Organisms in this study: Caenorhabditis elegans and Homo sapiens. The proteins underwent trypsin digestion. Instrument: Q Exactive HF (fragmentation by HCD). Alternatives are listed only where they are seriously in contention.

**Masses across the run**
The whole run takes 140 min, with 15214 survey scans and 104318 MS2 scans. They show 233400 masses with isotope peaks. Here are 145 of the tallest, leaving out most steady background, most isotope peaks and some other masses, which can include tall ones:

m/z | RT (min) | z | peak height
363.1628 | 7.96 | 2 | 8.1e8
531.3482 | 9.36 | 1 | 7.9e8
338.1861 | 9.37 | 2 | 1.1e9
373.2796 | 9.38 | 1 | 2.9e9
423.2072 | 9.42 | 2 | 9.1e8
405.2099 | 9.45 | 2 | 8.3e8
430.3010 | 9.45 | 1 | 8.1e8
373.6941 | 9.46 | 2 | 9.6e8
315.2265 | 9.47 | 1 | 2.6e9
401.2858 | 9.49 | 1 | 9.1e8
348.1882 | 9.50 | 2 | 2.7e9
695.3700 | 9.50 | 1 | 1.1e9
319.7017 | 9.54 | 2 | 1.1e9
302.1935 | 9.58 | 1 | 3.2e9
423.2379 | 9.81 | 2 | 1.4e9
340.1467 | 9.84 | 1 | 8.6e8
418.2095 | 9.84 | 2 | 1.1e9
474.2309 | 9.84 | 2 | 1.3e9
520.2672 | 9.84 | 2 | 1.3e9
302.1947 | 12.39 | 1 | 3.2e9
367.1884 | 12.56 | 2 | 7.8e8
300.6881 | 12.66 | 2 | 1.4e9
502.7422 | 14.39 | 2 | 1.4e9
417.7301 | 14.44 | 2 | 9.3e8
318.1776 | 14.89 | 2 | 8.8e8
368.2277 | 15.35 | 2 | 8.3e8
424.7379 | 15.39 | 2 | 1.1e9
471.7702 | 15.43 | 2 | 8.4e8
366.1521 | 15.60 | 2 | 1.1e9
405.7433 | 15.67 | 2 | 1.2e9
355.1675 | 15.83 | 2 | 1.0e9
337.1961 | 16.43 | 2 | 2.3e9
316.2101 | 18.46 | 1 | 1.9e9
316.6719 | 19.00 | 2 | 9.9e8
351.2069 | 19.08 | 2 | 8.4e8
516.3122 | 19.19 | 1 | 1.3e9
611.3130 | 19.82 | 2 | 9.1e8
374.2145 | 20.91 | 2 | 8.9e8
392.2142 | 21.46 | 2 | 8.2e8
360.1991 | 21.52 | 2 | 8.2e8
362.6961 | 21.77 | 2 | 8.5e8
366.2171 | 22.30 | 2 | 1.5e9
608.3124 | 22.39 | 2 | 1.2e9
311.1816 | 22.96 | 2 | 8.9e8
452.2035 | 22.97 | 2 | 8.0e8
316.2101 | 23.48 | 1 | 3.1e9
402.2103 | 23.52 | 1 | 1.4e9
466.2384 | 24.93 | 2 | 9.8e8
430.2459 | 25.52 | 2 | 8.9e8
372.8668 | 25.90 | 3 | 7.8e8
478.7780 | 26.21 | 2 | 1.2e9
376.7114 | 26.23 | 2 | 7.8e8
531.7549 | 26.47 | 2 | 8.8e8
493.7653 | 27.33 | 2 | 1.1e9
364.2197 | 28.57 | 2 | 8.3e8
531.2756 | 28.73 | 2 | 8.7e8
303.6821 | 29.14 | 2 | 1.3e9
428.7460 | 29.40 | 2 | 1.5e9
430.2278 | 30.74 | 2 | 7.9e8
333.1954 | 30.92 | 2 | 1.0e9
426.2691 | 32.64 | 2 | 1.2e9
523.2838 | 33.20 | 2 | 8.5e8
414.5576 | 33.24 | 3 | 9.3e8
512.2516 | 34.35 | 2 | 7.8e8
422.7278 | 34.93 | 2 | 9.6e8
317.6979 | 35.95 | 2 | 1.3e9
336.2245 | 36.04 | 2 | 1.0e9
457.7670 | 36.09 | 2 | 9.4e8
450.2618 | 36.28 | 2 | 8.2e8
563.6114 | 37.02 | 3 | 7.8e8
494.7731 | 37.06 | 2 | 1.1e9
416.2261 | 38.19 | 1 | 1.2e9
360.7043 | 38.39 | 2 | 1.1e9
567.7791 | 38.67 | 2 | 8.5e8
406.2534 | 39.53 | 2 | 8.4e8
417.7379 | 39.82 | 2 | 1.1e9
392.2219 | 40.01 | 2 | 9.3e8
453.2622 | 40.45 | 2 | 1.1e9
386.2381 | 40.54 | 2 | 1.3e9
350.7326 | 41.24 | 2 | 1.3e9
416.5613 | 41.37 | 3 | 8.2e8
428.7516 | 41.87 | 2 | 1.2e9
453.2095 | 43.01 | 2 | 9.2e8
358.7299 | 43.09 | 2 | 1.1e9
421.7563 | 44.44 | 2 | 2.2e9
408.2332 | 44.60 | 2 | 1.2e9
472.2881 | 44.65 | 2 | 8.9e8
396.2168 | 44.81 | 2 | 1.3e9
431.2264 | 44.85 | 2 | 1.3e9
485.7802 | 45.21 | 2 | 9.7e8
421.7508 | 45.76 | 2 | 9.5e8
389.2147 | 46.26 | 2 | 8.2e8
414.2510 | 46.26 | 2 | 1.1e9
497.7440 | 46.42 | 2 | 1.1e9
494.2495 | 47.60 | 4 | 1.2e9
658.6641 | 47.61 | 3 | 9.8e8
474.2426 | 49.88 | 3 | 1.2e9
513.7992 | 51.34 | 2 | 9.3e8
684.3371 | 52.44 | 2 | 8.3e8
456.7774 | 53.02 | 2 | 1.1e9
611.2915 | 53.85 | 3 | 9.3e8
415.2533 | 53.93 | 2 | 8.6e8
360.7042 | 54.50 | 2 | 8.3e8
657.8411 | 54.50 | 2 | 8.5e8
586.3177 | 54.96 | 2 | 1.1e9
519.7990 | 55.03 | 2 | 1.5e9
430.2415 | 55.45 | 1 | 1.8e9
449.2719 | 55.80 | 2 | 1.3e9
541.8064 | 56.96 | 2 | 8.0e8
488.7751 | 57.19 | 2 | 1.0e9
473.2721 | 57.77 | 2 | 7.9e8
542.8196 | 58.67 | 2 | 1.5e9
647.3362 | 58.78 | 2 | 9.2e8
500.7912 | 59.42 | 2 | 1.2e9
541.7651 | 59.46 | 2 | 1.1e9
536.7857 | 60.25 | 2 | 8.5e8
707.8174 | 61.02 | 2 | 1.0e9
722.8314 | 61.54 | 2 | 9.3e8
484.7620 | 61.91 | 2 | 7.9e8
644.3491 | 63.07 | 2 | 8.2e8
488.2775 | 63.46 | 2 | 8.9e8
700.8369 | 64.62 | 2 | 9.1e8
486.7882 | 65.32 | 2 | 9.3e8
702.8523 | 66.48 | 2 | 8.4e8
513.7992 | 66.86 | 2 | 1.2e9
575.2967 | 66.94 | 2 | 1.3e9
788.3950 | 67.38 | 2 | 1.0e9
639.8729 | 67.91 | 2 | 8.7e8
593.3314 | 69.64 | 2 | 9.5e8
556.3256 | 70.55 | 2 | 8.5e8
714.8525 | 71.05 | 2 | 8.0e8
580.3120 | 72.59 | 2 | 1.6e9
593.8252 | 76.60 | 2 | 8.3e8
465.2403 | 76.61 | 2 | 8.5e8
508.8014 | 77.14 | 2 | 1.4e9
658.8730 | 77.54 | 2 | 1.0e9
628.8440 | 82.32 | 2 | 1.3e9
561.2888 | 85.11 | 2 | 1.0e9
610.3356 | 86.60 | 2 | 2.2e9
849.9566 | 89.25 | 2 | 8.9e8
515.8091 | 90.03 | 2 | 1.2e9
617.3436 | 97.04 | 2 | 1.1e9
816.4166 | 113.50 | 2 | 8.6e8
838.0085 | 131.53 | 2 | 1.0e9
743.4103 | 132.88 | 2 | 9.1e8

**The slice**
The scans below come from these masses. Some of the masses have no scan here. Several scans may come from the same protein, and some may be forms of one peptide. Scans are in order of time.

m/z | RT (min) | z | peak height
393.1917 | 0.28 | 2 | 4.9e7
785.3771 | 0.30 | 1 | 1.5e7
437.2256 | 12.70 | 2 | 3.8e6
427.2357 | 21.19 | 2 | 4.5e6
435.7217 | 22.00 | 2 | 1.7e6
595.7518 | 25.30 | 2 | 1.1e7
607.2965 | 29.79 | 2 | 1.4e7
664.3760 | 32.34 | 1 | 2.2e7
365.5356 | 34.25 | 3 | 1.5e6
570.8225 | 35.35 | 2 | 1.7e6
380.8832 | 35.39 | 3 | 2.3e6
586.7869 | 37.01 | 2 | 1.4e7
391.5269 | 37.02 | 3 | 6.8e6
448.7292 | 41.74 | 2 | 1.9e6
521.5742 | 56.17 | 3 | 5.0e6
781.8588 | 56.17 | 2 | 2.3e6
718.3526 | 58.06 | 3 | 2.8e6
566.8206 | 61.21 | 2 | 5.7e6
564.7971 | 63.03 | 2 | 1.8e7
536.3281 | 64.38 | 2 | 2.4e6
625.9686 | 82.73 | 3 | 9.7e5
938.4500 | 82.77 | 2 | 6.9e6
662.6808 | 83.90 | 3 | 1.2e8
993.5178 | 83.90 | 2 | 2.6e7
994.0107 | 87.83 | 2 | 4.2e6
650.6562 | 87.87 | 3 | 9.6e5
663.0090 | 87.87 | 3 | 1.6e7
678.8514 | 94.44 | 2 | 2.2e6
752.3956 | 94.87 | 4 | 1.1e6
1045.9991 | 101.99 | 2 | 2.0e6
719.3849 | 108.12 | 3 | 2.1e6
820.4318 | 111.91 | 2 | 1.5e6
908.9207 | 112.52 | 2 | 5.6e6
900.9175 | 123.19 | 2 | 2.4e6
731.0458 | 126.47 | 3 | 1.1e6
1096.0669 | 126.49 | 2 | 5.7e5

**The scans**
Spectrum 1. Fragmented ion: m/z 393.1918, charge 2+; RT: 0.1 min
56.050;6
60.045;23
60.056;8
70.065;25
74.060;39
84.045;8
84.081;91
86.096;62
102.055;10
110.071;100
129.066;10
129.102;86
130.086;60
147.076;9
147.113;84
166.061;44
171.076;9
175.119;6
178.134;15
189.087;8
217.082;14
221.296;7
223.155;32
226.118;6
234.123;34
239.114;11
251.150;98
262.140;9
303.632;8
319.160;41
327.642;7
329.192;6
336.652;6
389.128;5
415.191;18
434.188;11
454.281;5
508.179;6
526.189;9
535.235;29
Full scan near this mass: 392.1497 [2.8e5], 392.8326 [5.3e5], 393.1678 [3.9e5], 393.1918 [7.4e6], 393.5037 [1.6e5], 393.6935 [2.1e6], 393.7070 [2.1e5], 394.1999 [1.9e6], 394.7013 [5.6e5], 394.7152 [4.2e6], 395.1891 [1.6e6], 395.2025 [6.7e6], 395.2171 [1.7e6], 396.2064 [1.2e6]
Peptide call: TDDVHAK, probability 90%
Protein: ATP-dependent RNA helicase DDX1 (DDX1, Q92499, Homo sapiens)
Explained peaks: imm(H) 110.071 | imm(K-NH3) 84.081 | y1-H2O 129.102 | y1 147.113 | y1-NH3 130.086 | a1 74.060 | b2 217.082 | a2 189.087 | y4 454.281

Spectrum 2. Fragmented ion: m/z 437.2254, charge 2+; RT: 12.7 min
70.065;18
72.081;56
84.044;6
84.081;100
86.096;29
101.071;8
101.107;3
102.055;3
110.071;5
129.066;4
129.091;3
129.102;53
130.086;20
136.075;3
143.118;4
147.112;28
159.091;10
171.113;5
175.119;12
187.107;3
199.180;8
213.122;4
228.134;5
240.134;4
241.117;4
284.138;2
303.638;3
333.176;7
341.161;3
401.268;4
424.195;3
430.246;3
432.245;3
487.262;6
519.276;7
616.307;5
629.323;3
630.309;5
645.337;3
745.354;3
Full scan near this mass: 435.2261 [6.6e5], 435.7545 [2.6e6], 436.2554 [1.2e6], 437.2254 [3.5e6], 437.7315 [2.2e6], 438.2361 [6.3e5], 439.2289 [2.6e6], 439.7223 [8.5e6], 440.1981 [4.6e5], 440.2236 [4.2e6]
Peptide call: KEEGPWK, probability 99%
Protein: Translation initiation factor IF-2, mitochondrial (MTIF2, P46199, Homo sapiens)
Explained peaks: imm(K-NH3) 84.081 | y1-H2O 129.102 | y1 147.112 | y1-NH3 130.086 | imm(P) 70.065 | imm(W) 159.091 | imm(E-H2O) 84.044 | y4 487.262 | y5 616.307 | b2-H2O 240.134 | b2-NH3 241.117 | imm(E) 102.055 | y6 745.354 | a1 101.107 | y3 430.246 | internal GPW 341.161

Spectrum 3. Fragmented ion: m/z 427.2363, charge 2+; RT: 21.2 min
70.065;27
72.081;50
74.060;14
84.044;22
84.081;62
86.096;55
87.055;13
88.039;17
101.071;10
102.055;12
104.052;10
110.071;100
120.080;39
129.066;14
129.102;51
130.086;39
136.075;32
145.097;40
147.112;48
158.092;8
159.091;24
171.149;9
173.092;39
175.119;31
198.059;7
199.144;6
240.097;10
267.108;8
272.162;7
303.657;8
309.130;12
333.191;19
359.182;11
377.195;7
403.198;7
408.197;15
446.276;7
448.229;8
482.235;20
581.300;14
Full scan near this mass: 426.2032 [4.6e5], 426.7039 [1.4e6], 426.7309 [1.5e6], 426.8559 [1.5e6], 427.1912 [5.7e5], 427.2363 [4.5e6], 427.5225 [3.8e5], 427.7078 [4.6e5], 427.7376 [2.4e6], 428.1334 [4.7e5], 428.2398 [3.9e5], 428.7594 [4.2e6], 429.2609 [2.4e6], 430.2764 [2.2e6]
Peptide call: NGHVIWK, probability 95%
Protein: Translation initiation factor IF-2, mitochondrial (MTIF2, P46199, Homo sapiens)
Explained peaks: imm(H) 110.071 | imm(K-NH3) 84.081 | imm(L/I) 86.096 | y1-H2O 129.102 | imm(V) 72.081 | y1 147.112 | y1-NH3 130.086 | imm(W) 159.091 | y2 333.191 | b4 408.197 | a1 87.055 | b3 309.130 | y3 446.276

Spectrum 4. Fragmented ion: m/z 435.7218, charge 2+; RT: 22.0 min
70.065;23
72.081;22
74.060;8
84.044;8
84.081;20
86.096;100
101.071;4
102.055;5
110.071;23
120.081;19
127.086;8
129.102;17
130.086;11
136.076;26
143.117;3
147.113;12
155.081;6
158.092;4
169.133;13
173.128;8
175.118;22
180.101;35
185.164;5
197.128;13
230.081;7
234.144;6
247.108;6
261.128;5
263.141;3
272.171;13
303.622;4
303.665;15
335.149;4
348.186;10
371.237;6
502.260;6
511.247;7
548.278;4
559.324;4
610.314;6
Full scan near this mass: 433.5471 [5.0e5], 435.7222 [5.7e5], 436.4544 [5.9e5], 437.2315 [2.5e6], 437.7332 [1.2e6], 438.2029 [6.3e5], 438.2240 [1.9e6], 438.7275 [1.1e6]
Peptide call: LM[Oxidation]VYNSK, probability 99%
Protein: Golgi reassembly-stacking protein 1 (GORASP1, Q9BQQ3, Homo sapiens)
Explained peaks: imm(L/I) 86.096 | imm(Y) 136.076 | imm(V) 72.081 | imm(K-NH3) 84.081 | y1-H2O 129.102 | b2-CH4SO 197.128 | y1 147.113 | y1-NH3 130.086 | y3 348.186 | y4 511.247 | y2 234.144 | y5 610.314 | b2 261.128

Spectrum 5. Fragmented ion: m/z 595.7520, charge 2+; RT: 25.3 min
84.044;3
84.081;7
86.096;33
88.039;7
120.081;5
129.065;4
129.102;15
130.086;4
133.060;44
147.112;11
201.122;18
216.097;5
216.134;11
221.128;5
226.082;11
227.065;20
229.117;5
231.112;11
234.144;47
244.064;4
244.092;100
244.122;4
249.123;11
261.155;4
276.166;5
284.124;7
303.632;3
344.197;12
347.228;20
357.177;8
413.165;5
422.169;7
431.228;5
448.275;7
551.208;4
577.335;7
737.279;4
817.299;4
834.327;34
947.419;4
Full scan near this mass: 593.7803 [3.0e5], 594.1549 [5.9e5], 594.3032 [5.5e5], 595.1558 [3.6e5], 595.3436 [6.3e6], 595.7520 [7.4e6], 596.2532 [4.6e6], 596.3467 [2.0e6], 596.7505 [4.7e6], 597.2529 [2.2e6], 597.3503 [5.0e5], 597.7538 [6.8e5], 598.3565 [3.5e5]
Peptide call: DQLPADEC[Carbamidomethyl]N[Deamidated]K, probability 98%
Protein: Stress-70 protein, mitochondrial (HSPA9, P38646, Homo sapiens)
Explained peaks: b2 244.092 | y7 834.327 | imm(L/I) 86.096 | b2-NH3 227.065 | y1-H2O 129.102 | y1 147.112 | b2-H2O 226.082 | b3 357.177 | imm(K-NH3) 84.081 | a1 88.039 | y3 422.169 | internal PAD 284.124 | a2 216.097 | internal PADE 413.165 | y4 551.208 | y6 737.279 | y1-NH3 130.086 | y7-NH3 817.299 | y8 947.419 | imm(E-H2O) 84.044

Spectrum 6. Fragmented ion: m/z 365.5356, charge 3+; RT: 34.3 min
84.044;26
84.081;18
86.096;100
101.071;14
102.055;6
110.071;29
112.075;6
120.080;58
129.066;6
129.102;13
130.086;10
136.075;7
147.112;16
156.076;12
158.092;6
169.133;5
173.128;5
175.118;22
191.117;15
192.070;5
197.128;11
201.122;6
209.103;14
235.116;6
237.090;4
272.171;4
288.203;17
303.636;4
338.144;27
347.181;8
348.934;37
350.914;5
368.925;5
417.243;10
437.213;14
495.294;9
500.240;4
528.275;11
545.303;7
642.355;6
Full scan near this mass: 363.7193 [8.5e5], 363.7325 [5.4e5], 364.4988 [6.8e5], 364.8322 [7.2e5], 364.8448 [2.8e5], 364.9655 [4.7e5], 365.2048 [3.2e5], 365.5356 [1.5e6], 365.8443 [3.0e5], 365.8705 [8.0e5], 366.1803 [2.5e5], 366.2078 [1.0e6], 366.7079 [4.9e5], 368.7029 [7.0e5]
Peptide call: AHEVLQELR, probability 99%
Protein: F-box only protein 28 (FBXO28, Q9NVF7, Homo sapiens)
Explained peaks: imm(L/I) 86.096 | imm(H) 110.071 | b3 338.144 | imm(E-H2O) 84.044 | y1 175.118 | y2 288.203 | b2 209.103 | b4 437.213 | imm(Q) 101.071 | y4-NH3 528.275 | y3 417.243 | y4 545.303 | imm(E) 102.055 | y1-NH3 158.092

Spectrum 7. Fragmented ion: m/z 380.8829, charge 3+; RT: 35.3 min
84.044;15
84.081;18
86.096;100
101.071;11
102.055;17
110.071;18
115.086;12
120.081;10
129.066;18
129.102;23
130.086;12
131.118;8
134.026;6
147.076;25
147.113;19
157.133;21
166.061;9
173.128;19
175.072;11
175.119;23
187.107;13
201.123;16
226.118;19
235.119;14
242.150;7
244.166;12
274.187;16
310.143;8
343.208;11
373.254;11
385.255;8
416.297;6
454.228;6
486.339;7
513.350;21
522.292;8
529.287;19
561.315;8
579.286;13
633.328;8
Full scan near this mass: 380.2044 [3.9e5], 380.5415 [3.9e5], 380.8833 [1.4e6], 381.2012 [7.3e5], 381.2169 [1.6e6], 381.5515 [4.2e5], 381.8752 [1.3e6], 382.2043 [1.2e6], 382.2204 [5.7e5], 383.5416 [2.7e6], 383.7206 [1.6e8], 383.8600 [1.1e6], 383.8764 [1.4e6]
Peptide call: SSPQLDPLRK, probability 90%
Protein: Protein LSM14 homolog A (LSM14A, Q8ND56, Homo sapiens)
Explained peaks: imm(L/I) 86.096 | a2 147.076 | y1-H2O 129.102 | y4 513.350 | y1 147.113 | imm(K-NH3) 84.081 | imm(Q-NH3) 84.044 | y1-NH3 130.086 | imm(Q) 101.071 | b2 175.072 | y3 416.297 | internal PQLD 454.228

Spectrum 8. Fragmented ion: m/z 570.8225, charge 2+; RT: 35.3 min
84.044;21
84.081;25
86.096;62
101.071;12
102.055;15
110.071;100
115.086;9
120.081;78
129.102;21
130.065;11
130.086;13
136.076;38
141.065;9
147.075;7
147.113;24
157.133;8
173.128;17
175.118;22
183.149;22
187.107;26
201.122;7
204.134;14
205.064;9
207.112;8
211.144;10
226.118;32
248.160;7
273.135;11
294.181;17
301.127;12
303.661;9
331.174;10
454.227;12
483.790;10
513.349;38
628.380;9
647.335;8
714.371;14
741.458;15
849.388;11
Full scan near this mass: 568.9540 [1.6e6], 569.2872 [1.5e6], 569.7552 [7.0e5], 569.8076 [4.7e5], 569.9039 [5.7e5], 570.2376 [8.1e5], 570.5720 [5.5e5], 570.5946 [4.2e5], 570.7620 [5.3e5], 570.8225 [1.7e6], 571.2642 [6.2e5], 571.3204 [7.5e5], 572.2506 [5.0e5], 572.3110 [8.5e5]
Peptide call: SSPQLDPLRK, probability 99%
Protein: Protein LSM14 homolog A (LSM14A, Q8ND56, Homo sapiens)
Explained peaks: imm(L/I) 86.096 | y4 513.349 | imm(K-NH3) 84.081 | y1 147.113 | y1-H2O 129.102 | imm(Q-NH3) 84.044 | y6 741.458 | y1-NH3 130.086 | internal PQLD 454.227 | imm(Q) 101.071 | y8²⁺ 483.790 | y5 628.380 | a2 147.075

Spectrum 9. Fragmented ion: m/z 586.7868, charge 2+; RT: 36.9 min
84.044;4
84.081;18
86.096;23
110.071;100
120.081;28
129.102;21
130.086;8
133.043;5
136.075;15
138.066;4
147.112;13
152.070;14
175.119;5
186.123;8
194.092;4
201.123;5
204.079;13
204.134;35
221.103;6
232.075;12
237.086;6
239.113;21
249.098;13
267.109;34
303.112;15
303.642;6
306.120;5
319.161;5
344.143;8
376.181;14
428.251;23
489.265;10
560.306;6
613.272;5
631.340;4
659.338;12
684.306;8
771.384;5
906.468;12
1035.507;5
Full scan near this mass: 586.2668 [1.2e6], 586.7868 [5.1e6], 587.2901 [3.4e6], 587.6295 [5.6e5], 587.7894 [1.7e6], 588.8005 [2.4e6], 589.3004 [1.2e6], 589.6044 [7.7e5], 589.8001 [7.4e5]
Peptide call: HEGFAAALGDGK, probability 99%
Protein: Large ribosomal subunit protein bL20m (MRPL20, Q9BYC9, Homo sapiens)
Explained peaks: imm(H) 110.071 | y2 204.134 | b2 267.109 | imm(F) 120.081 | imm(L/I) 86.096 | a2 239.113 | y1-H2O 129.102 | imm(K-NH3) 84.081 | y4 376.181 | b2-H2O 249.098 | y1 147.112 | y10 906.468 | y5 489.265 | b7 684.306 | y1-NH3 130.086 | y2-H2O 186.123 | y6 560.306 | y11 1035.507 | b3-H2O 306.120 | y3 319.161 | b6 613.272 | imm(E-H2O) 84.044 | y7 631.340

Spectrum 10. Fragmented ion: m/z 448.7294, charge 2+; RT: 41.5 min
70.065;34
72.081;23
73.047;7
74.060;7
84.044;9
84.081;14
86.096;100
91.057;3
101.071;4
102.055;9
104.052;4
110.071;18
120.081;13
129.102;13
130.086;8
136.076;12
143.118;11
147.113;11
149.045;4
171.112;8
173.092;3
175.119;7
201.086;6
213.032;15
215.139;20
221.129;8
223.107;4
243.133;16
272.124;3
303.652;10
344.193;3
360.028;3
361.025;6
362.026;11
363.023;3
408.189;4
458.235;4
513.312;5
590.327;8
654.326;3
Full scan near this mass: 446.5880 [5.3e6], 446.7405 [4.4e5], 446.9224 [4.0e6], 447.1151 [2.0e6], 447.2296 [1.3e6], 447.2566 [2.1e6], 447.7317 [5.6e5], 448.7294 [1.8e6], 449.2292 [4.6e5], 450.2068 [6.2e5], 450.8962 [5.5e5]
Peptide call: LEVFNM[Oxidation]K, probability 95%
Protein: Golgi reassembly-stacking protein 1 (GORASP1, Q9BQQ3, Homo sapiens)
Explained peaks: imm(L/I) 86.096 | imm(V) 72.081 | a2 215.139 | b2 243.133 | imm(K-NH3) 84.081 | imm(F) 120.081 | y1-H2O 129.102 | y1 147.113 | imm(E) 102.055 | imm(E-H2O) 84.044 | y1-NH3 130.086 | y5-CH4SO 590.327 | y3 408.189 | imm(M) 104.052 | y5 654.326 | y3-CH4SO 344.193

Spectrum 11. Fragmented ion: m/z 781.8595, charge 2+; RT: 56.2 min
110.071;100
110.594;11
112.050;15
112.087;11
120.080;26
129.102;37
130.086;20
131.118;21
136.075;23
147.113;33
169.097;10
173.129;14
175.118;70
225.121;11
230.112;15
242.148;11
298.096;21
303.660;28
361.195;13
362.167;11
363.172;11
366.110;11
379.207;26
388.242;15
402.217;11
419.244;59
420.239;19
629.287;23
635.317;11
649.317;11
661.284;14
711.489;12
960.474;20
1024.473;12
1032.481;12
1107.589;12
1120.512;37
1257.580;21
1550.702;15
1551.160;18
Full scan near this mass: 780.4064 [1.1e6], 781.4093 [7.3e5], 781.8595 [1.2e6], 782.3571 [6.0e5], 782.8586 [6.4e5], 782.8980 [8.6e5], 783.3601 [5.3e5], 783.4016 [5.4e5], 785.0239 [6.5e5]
Peptide call: LQHC[Carbamidomethyl]M[Oxidation]ELTDLMR, probability 99%
Protein: Required for meiotic nuclear division protein 1 homolog (RMND1, Q9NWS8, Homo sapiens)
Explained peaks: imm(H) 110.071 | y1 175.118 | y3 419.244 | y9-CH4SO 1120.512 | b3 379.207 | b10²⁺ 629.287 | internal HC[Carbamidomethyl] 298.096 | y8-CH4SO 960.474 | y10²⁺ 661.284 | b3-H2O 361.195 | y8 1024.473 | imm(R-NH3) 112.087 | y3-NH3 402.217 | b2 242.148 | b2-NH3 225.121 | y5 635.317

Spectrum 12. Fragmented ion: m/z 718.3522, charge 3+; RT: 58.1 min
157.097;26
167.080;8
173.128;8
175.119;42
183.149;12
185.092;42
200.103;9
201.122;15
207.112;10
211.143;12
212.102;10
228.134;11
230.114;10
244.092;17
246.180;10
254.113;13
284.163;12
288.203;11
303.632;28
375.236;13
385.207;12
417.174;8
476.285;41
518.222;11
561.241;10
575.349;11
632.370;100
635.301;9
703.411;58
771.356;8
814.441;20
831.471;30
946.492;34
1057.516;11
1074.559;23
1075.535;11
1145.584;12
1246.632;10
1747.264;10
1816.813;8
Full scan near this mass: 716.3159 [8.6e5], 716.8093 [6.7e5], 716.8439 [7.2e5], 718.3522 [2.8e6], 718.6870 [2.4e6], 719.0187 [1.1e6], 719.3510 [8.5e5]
Peptide call: GSPSSYTVQTAQDQAGVTSIR, probability 99%
Protein: Unconventional myosin-XIX (MYO19, Q96H55, Homo sapiens)
Explained peaks: y6 632.370 | y7 703.411 | y1 175.119 | internal SP 185.092 | y4 476.285 | y9 946.492 | y8 831.471 | internal GV 157.097 | y10 1074.559 | y8-NH3 814.441 | internal QD 244.092 | internal TV 201.122 | y3 375.236 | y11 1145.584 | internal VQ 228.134 | y2 288.203 | y5 575.349 | y10-NH3 1057.516 | internal QT-H2O 212.102 | internal QT 230.114 | y12 1246.632 | b6-H2O 561.241 | internal AQ 200.103 | internal PSSYTV 635.301 | internal SP-H2O 167.080 | internal TV-CO 173.128

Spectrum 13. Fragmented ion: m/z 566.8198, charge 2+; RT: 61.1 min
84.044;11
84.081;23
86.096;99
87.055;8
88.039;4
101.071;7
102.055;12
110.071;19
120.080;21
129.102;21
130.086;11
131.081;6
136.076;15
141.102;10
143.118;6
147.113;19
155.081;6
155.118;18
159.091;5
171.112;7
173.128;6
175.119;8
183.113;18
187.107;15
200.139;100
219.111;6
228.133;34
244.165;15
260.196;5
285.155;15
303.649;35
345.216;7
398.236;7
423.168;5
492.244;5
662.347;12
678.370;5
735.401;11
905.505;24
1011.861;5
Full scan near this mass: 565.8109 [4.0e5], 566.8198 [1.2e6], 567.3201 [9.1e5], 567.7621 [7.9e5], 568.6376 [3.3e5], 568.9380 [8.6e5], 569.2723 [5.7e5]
Peptide call: NIGLGFK[Carboxymethyl]TPK, probability 70% / something else, probability 30%
Protein: Small ribosomal subunit protein uS17 (RPS11, P62280, Homo sapiens), if the peptide is right
Explained peaks: a2 200.139 | imm(L/I) 86.096 | b2 228.133 | y8 905.505 | imm(K-NH3) 84.081 | imm(F) 120.080 | y1-H2O 129.102 | y1 147.113 | b3 285.155 | y2 244.165 | y1-NH3 130.086 | y6 735.401 | a1 87.055 | b4 398.236 | internal IG 171.112 | y3 345.216 | internal IG-CO 143.118 | internal GFK[Carboxymethyl]T 492.244

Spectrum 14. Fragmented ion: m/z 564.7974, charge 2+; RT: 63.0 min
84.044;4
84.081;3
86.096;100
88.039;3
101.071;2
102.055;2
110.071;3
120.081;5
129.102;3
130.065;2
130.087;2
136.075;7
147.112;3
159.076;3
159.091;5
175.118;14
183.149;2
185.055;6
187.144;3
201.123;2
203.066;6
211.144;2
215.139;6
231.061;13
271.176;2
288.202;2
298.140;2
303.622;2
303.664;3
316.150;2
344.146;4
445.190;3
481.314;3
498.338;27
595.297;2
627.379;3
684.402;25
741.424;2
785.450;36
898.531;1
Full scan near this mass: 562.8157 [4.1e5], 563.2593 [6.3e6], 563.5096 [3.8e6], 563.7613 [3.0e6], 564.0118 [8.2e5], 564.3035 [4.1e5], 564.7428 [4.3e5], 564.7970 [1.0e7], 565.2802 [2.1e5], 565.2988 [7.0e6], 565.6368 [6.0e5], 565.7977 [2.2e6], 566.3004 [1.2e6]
Peptide call: DDITGEPLIR, probability 99%
Protein: Adenylate kinase 2, mitochondrial (AK2, P54819, Homo sapiens) (or a close relative)
Explained peaks: imm(L/I) 86.096 | y7 785.450 | y4 498.338 | y6 684.402 | y1 175.118 | b2 231.061 | a2 203.066 | internal IT 215.139 | imm(E-H2O) 84.044 | b3 344.146 | y4-NH3 481.314 | internal IT-CO 187.144 | b4 445.190 | y5 627.379 | internal TG 159.076 | a1 88.039 | imm(E) 102.055 | internal PL 211.144 | a3 316.150 | y2 288.202 | y2-NH3 271.176 | internal PL-CO 183.149 | y8 898.531

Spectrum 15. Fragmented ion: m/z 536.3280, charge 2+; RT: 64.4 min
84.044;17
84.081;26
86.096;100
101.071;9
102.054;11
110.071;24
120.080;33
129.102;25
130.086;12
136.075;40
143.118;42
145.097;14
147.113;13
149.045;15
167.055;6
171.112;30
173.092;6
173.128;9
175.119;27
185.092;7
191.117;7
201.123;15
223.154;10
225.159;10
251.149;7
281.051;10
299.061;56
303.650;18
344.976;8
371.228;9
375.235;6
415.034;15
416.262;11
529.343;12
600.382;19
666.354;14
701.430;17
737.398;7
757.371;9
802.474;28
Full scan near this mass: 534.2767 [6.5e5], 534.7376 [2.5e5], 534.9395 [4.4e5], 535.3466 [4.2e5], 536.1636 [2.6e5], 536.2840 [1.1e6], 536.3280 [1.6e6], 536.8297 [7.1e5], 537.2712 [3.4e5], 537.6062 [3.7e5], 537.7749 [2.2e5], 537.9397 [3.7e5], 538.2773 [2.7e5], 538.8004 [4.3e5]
Peptide call: GLVTTAIIQR, probability 99%
Protein: Translation initiation factor IF-2, mitochondrial (MTIF2, P46199, Homo sapiens)
Explained peaks: imm(L/I) 86.096 | a2 143.118 | b2 171.112 | y7 802.474 | y1 175.119 | y5 600.382 | imm(Q-NH3) 84.044 | y6 701.430 | y4 529.343 | y3 416.262 | b4 371.228 | imm(Q) 101.071
Probably co-isolated: KLEAAEDIAYQLSR (3+, m/z 536.28): y3 375.235 | y5 666.354 | y6 737.398 | b7 757.371

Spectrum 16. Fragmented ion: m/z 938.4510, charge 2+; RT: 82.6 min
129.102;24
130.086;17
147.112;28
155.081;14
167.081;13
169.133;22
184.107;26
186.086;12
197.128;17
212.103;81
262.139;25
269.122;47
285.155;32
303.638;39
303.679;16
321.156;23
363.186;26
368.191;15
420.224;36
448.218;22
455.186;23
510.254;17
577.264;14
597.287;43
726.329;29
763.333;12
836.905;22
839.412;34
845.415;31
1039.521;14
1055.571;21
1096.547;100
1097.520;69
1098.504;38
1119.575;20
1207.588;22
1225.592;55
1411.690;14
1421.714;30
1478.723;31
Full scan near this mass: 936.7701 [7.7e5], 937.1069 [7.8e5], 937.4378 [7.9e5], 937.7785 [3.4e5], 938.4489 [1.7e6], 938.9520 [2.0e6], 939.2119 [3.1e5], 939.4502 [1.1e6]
Peptide call: ADPNGPVEGTVIESFTDK, probability 99%
Protein: Translation initiation factor IF-2, mitochondrial (MTIF2, P46199, Homo sapiens)
Explained peaks: y10 1096.547 | internal PN 212.103 | y11 1225.592 | internal PNG 269.122 | y5 597.287 | y7 839.412 | y16²⁺ 845.415 | y14 1478.723 | y13 1421.714 | y6 726.329 | y1 147.112 | internal PN-CO 184.107 | y3 363.186 | y2 262.139 | y1-H2O 129.102 | b5 455.186 | internal PV-CO 169.133 | y16-NH3²⁺ 836.905 | y11-H2O 1207.588 | y1-NH3 130.086 | y4 510.254 | internal PV 197.128 | internal NGPV 368.191 | y9 1039.521 | internal GP 155.081

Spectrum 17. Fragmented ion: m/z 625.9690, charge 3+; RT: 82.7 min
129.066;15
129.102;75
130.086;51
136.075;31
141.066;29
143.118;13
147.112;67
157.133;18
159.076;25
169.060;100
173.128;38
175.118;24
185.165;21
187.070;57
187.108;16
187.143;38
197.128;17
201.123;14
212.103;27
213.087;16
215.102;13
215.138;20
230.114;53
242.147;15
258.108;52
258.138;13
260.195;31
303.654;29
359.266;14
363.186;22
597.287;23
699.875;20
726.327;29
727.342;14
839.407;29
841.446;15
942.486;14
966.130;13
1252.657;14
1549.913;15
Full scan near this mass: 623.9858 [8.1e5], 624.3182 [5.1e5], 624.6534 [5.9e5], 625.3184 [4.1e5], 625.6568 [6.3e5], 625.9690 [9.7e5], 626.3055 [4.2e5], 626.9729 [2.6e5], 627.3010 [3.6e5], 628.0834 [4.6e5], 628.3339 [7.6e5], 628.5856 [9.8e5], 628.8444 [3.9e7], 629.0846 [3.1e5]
The same neutral mass as scan 16, at another charge and at about the same time. Shared peaks include that scan's y1, y3, y5, y6 and y7.
Peptide call: ADPNGPVEGTVIESFTDK, probability 90%
Protein: Translation initiation factor IF-2, mitochondrial (MTIF2, P46199, Homo sapiens)
Explained peaks: b2-H2O 169.060 | y1-H2O 129.102 | y1 147.112 | b2 187.070 | y1-NH3 130.086 | y6 726.327 | y7 839.407 | a2 159.076 | y5 597.287 | y3 363.186

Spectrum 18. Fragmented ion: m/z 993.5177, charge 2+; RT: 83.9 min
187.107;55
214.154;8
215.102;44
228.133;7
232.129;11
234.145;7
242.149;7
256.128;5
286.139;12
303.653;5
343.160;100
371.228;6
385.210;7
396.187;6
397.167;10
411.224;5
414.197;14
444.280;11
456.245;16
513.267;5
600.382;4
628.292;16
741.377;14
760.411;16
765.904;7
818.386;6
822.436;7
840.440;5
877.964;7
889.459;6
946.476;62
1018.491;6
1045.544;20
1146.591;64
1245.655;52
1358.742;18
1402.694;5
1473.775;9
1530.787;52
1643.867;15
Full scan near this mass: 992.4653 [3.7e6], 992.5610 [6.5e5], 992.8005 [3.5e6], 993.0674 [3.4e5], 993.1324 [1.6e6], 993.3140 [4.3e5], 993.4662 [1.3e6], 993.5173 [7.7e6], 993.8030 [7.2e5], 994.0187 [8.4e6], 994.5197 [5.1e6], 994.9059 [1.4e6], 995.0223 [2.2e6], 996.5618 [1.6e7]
Peptide call: DVQIGDIVTVGEC[Carbamidomethyl]RPLSK, probability 99%
Protein: Small ribosomal subunit protein uS17 (RPS11, P62280, Homo sapiens)
Explained peaks: b3 343.160 | y10 1146.591 | y8 946.476 | a2 187.107 | y11 1245.655 | y14 1530.787 | b2 215.102 | y9 1045.544 | y12 1358.742 | b4 456.245 | y6 760.411 | b6 628.292 | y15 1643.867 | b7 741.377 | internal QIGD 414.197 | internal IGD 286.139 | y4 444.280 | y13 1473.775 | internal QI-CO 214.154 | internal GDIV 385.210 | y15²⁺ 822.436 | y16-NH3²⁺ 877.964 | internal VQ 228.133 | y2 234.145 | y14²⁺ 765.904 | internal QI 242.149 | y7 889.459 | b5 513.267 | b8 840.440 | y5 600.382

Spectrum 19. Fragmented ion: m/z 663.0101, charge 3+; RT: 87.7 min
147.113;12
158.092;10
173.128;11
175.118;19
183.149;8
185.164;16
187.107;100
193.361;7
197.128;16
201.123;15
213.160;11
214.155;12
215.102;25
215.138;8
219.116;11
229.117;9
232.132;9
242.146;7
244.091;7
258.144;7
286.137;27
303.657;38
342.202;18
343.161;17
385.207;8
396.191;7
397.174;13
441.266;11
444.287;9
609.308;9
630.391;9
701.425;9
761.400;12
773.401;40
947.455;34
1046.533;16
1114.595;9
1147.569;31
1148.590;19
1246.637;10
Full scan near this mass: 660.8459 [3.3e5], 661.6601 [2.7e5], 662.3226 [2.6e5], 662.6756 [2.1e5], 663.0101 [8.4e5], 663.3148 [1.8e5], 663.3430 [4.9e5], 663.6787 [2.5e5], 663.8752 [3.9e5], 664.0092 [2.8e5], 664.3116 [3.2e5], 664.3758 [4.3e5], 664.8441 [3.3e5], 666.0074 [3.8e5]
Against scan 18, this peptide measures about 0.99 Da heavier. The peaks in common include scan 18's b2, b3 and y4. Shifted by that mass: scan 18's y6 to 761.400, y8 to 947.455, y9 to 1046.533, y10 to 1147.569, y11 to 1246.637.
Peptide call: DVQIGDIVTVGEC[Carbamidomethyl]R[Deamidated]PLSK, probability 85% / something else, probability 15%
Protein: Small ribosomal subunit protein uS17 (RPS11, P62280, Homo sapiens)
Explained peaks: a2 187.107 | y8 947.455 | y10 1147.569 | internal IGD 286.137 | b2 215.102 | b3 343.161 | y9 1046.533 | y1 147.113 | y6 761.400 | y11 1246.637 | y4 444.287 | internal GDIV 385.207 | internal TVG 258.144

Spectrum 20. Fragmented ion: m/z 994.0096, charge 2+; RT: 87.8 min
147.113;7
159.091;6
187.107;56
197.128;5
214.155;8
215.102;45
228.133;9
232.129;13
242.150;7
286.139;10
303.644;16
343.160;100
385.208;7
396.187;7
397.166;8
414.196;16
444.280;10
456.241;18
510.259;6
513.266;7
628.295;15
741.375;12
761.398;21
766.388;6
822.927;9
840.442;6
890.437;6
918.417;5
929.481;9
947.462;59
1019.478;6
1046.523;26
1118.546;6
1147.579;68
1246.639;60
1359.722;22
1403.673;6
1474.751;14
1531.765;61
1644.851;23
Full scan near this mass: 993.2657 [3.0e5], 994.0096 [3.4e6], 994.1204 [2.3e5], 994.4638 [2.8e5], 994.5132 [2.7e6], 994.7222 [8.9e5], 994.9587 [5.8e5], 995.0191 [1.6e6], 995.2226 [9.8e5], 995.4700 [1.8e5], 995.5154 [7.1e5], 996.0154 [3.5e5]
The same neutral mass as scan 19, at another charge and at about the same time. Recurring here: scan 19's b3, y1, y4, y6, y8, y9, y10 and y11.
Peptide call: DVQIGDIVTVGEC[Carbamidomethyl]R[Deamidated]PLSK, probability 85% / something else, probability 15%
Protein: Small ribosomal subunit protein uS17 (RPS11, P62280, Homo sapiens)
Explained peaks: b3 343.160 | y10 1147.579 | y14 1531.765 | y11 1246.639 | y8 947.462 | a2 187.107 | b2 215.102 | y9 1046.523 | y15 1644.851 | y12 1359.722 | y6 761.398 | b4 456.241 | internal QIGD 414.196 | b6 628.295 | y13 1474.751 | b7 741.375 | y4 444.280 | internal IGD 286.139 | y15²⁺ 822.927 | internal VQ 228.133 | internal QI-CO 214.155 | y1 147.113 | internal QI 242.150 | b5 513.266 | internal GDIV 385.208 | b8 840.442 | y7 890.437 | y14²⁺ 766.388

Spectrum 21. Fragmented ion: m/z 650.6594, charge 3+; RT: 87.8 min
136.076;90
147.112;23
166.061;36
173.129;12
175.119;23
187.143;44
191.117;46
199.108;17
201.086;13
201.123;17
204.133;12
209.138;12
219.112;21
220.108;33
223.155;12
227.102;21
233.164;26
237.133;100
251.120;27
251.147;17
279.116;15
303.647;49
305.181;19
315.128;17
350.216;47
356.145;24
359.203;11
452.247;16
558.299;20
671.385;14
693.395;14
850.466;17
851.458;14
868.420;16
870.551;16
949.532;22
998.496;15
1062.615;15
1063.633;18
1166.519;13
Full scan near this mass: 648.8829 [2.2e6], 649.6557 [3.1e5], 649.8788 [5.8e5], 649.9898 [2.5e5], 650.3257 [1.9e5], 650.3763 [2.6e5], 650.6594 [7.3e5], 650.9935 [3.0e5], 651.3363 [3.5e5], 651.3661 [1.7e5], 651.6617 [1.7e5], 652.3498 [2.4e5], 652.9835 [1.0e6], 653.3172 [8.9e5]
Peptide call: TLDSW[Oxidation]RDEFLIQASPR, probability 35% / something else, probability 65%
Protein: Ras-related protein Rab-7a (RAB7A, P51149, Homo sapiens), if the peptide is right
Explained peaks: a2 187.143 | y1 175.119 | y5 558.299 | y14²⁺ 868.420 | y6 671.385 | b9 1166.519 | y3 359.203

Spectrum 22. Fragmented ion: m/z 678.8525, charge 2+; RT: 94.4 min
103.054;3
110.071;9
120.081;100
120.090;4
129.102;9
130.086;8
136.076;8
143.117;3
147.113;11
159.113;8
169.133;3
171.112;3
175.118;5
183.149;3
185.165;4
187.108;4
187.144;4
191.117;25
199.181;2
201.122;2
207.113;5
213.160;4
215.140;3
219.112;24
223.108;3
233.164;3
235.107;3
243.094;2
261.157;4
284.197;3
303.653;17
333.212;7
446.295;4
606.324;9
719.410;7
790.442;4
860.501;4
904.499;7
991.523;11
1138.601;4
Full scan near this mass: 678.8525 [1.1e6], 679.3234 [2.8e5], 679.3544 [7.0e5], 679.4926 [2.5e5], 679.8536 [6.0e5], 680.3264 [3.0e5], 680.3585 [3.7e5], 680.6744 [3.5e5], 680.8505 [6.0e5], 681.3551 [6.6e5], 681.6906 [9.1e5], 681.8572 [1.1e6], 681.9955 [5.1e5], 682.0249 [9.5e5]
Peptide call: FAFSNALC[Carbamidomethyl]LSVK, probability 99%
Protein: Required for meiotic nuclear division protein 1 homolog (RMND1, Q9NWS8, Homo sapiens)
Explained peaks: imm(F) 120.081 | a2 191.117 | b2 219.112 | y9 991.523 | y1 147.113 | y5 606.324 | y1-H2O 129.102 | y1-NH3 130.086 | internal SV-CO 159.113 | y6 719.410 | y3 333.212 | y8 904.499 | internal FS-CO 207.113 | y4 446.295 | y7 790.442 | y10 1138.601 | internal SV 187.108 | internal FS 235.107 | internal LS 201.122

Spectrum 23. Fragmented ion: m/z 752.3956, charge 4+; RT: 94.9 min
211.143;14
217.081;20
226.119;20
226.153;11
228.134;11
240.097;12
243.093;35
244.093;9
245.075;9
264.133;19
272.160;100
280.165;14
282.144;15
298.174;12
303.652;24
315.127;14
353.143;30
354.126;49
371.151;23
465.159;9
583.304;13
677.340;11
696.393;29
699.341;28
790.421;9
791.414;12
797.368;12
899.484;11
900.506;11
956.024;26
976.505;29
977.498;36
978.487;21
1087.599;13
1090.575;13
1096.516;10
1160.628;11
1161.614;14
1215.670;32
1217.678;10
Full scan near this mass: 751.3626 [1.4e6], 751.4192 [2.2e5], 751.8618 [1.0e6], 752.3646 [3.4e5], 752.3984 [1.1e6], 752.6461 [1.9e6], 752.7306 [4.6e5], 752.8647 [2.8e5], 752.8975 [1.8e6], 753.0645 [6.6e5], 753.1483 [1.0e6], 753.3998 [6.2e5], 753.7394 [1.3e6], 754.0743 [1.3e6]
Peptide call: no confident match

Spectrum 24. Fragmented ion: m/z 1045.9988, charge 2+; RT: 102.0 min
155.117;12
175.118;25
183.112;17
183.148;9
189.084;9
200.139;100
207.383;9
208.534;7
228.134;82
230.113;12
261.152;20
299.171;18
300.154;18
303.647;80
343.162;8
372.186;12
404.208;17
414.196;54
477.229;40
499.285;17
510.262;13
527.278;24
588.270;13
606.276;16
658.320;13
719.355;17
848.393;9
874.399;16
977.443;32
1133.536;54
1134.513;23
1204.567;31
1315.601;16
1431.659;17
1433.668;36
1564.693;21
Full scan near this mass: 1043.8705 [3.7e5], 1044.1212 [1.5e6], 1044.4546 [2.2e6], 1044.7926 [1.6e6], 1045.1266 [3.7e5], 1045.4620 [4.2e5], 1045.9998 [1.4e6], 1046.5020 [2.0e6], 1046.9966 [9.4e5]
Peptide call: NIADLMTQAGVEELESENK, probability 99%
Protein: Heat shock factor-binding protein 1 (HSBP1, O75506, Homo sapiens)
Explained peaks: a2 200.139 | b2 228.134 | b4 414.196 | y10 1133.536 | y4 477.229 | y13 1433.668 | y8 977.443 | y11 1204.567 | b5 527.278 | y14 1564.693 | y2 261.152 | b3 299.171 | internal IAD 300.154 | y6 719.355 | a5 499.285 | y5 606.276 | y12-NH3 1315.601 | b6 658.320 | b5-NH3 510.262 | y5-H2O 588.270 | internal TQ 230.113 | y3-H2O 372.186 | y7 848.393

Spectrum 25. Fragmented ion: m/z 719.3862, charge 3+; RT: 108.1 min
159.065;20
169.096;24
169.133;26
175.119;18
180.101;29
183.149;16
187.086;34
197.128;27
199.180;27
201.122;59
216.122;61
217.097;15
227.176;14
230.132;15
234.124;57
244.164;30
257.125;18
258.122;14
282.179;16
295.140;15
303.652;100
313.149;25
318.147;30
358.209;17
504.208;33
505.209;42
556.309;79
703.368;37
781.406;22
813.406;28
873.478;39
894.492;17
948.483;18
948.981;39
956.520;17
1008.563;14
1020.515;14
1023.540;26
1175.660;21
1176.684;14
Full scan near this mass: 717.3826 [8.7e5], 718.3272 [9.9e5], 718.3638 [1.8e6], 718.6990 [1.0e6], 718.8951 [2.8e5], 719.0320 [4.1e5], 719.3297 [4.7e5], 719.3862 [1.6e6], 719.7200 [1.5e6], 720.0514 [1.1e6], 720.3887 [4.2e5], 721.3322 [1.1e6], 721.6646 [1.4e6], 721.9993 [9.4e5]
Peptide call: LLQQSQDPLLM[Oxidation]GLFPTNPK, probability 99%
Protein: Unconventional myosin-XIX (MYO19, Q96H55, Homo sapiens)
Explained peaks: y5 556.309 | y8 873.478 | y6 703.368 | internal LM[Oxidation]G 318.147 | y2 244.164 | b7 813.406 | a2 199.180 | b9 1023.540 | internal PTN 313.149 | y3 358.209 | y9-CH4SO 956.520 | y4²⁺ 230.132 | internal PTN-H2O 295.140 | y9 1020.515 | b2 227.176

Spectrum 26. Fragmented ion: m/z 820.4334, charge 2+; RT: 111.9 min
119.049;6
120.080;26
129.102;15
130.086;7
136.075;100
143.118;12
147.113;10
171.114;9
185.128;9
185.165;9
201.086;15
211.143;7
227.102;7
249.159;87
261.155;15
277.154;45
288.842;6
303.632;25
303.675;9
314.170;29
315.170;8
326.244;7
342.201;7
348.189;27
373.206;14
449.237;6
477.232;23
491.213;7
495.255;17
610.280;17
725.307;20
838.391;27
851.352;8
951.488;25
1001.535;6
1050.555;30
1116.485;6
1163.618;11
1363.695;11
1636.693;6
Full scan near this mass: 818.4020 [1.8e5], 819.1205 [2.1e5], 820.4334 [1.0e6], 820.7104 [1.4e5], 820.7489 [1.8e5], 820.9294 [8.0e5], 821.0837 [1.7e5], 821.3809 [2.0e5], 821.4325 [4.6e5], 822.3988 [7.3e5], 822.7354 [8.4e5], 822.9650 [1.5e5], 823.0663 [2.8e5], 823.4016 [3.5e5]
Peptide call: YLAEIVLIDDFSNK, probability 99%
Protein: N-acetylgalactosaminyltransferase 7 (GALNT7, Q86SF2, Homo sapiens)
Explained peaks: imm(Y) 136.075 | a2 249.159 | b2 277.154 | y9 1050.555 | internal LAE 314.170 | b3 348.189 | y7 838.391 | imm(F) 120.080 | y8 951.488 | b4 477.232 | y6 725.307 | y4 495.255 | y5 610.280 | y2 261.155 | y1-H2O 129.102 | internal AE 201.086 | y12 1363.695 | y10 1163.618 | y1 147.113 | internal LA 185.128 | internal IVL 326.244 | internal IDDF 491.213 | internal EIV 342.201 | y1-NH3 130.086 | a4 449.237

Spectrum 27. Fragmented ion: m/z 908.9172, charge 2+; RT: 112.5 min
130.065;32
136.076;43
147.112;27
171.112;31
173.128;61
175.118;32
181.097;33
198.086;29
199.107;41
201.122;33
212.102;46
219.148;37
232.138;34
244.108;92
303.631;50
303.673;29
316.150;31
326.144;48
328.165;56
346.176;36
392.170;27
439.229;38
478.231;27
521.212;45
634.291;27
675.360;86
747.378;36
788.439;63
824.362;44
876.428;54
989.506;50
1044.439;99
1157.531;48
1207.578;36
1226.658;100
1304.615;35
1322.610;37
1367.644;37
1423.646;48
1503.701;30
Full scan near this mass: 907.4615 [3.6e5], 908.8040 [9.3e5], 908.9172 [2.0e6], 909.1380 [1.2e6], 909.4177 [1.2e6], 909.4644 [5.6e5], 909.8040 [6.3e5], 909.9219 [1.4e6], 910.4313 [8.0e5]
Peptide call: VFM[Oxidation]TDSMLELLEC[Carbamidomethyl]GR, probability 99%
Protein: Unconventional myosin-XIX (MYO19, Q96H55, Homo sapiens)
Explained peaks: y7 876.428 | y8 989.506 | y12 1423.646 | y4 521.212 | y11 1322.610 | a2 219.148 | y10 1207.578 | y6 747.378 | y2 232.138 | y1 175.118 | y5 634.291 | y3 392.170

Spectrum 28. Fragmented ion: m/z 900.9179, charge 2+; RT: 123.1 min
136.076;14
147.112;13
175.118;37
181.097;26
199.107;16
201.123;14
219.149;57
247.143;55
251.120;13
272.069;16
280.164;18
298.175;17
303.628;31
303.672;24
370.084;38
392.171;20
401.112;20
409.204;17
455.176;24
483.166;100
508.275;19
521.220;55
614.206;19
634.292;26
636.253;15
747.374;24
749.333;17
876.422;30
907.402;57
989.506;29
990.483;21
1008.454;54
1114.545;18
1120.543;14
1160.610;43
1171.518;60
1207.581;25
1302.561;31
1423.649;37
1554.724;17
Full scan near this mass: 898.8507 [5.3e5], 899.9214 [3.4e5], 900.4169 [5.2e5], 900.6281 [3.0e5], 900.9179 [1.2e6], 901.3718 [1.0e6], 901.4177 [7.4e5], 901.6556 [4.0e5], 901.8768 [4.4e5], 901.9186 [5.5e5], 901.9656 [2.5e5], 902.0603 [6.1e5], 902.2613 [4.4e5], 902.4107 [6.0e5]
Relative to scan 27, this peptide measures about 16.00 Da lighter. Recurring here: scan 27's y3, y4, y5, y6, y7, y8, y10 and y12.
Peptide call: VFMTDSMLELLEC[Carbamidomethyl]GR, probability 99%
Protein: Unconventional myosin-XIX (MYO19, Q96H55, Homo sapiens)
Explained peaks: a2 219.149 | b8-H2O 907.402 | b2 247.143 | y4 521.220 | y1 175.118 | y12 1423.649 | y7 876.422 | y8 989.506 | y5 634.292 | y10 1207.581 | y6 747.374 | y3 392.171 | y9 1120.543

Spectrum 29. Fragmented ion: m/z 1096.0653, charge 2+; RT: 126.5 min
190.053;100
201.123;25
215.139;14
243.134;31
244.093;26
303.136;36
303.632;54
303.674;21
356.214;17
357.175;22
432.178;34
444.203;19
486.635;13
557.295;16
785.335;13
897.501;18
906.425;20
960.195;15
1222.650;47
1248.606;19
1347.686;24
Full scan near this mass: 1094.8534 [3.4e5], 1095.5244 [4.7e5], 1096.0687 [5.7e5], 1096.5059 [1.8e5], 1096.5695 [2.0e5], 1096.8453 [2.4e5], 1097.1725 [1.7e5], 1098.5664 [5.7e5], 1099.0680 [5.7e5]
Peptide call: TVQDLTSVVQTLLQQM[Oxidation]QDK, probability 90%
Protein: Heat shock factor-binding protein 1 (HSBP1, O75506, Homo sapiens)
Explained peaks: b2 201.123 | y11 1347.686 | internal QDL 357.175 | y7 906.425 | y10 1248.606 | b4 444.203 | b5 557.295

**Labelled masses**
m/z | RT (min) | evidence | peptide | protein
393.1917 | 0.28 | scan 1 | TDDVHAK | DDX1
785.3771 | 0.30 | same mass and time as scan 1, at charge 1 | TDDVHAK | DDX1
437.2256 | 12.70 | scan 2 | KEEGPWK | MTIF2
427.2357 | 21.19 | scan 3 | NGHVIWK | MTIF2
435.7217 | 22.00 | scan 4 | LM[Oxidation]VYNSK | GORASP1
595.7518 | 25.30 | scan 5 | DQLPADEC[Carbamidomethyl]N[Deamidated]K | HSPA9
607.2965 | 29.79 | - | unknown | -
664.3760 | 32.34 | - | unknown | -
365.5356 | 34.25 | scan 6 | AHEVLQELR | FBXO28
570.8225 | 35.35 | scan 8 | SSPQLDPLRK | LSM14A
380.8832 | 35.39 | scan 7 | SSPQLDPLRK | LSM14A
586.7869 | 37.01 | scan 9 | HEGFAAALGDGK | MRPL20
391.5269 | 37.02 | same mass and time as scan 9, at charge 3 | HEGFAAALGDGK | MRPL20
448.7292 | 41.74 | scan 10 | LEVFNM[Oxidation]K | GORASP1
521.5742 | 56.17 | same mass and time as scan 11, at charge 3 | LQHC[Carbamidomethyl]M[Oxidation]ELTDLMR | RMND1
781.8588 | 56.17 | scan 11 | LQHC[Carbamidomethyl]M[Oxidation]ELTDLMR | RMND1
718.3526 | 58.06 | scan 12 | GSPSSYTVQTAQDQAGVTSIR | MYO19
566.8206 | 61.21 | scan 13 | NIGLGFK[Carboxymethyl]TPK (uncertain) | RPS11, if the peptide is right
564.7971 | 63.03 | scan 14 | DDITGEPLIR | AK2 (or a close relative)
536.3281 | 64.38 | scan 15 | GLVTTAIIQR | MTIF2
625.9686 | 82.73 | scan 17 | ADPNGPVEGTVIESFTDK | MTIF2
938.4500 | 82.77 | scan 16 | ADPNGPVEGTVIESFTDK | MTIF2
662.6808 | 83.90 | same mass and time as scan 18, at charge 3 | DVQIGDIVTVGEC[Carbamidomethyl]RPLSK | RPS11
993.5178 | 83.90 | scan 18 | DVQIGDIVTVGEC[Carbamidomethyl]RPLSK | RPS11
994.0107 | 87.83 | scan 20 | DVQIGDIVTVGEC[Carbamidomethyl]R[Deamidated]PLSK | RPS11
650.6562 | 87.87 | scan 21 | TLDSW[Oxidation]RDEFLIQASPR (only a guess) | RAB7A, if the peptide is right
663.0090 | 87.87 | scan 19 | DVQIGDIVTVGEC[Carbamidomethyl]R[Deamidated]PLSK | RPS11
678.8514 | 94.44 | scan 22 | FAFSNALC[Carbamidomethyl]LSVK | RMND1
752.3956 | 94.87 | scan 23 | unknown | -
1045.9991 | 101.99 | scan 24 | NIADLMTQAGVEELESENK | HSBP1
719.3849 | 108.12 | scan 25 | LLQQSQDPLLM[Oxidation]GLFPTNPK | MYO19
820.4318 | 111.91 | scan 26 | YLAEIVLIDDFSNK | GALNT7
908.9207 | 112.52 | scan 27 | VFM[Oxidation]TDSMLELLEC[Carbamidomethyl]GR | MYO19
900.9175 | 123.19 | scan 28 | VFMTDSMLELLEC[Carbamidomethyl]GR | MYO19
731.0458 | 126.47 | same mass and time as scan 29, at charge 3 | TVQDLTSVVQTLLQQM[Oxidation]QDK | HSBP1
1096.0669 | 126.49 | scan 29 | TVQDLTSVVQTLLQQM[Oxidation]QDK | HSBP1

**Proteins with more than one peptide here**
- Scans 2, 3, 15, 16 and 17: 4 peptides of Translation initiation factor IF-2, mitochondrial (MTIF2, P46199, Homo sapiens). These scans cover residues 73-79, 349-366, 369-378 and 664-670 of its 727 residues.
- Scans 4 and 10: 2 peptides of Golgi reassembly-stacking protein 1 (GORASP1, Q9BQQ3, Homo sapiens). These scans cover residues 69-75 and 163-169 of its 440 residues.
- Scans 11 and 22: 2 peptides of Required for meiotic nuclear division protein 1 homolog (RMND1, Q9NWS8, Homo sapiens). These scans cover residues 303-314 and 406-417 of its 449 residues.
- Scans 12, 25, 27 and 28: 3 peptides of Unconventional myosin-XIX (MYO19, Q96H55, Homo sapiens). These scans cover residues 558-576, 743-757 and 895-915 of its 970 residues.
- Scans 24 and 29: 2 peptides of Heat shock factor-binding protein 1 (HSBP1, O75506, Homo sapiens). These scans cover residues 8-26 and 51-69 of its 76 residues.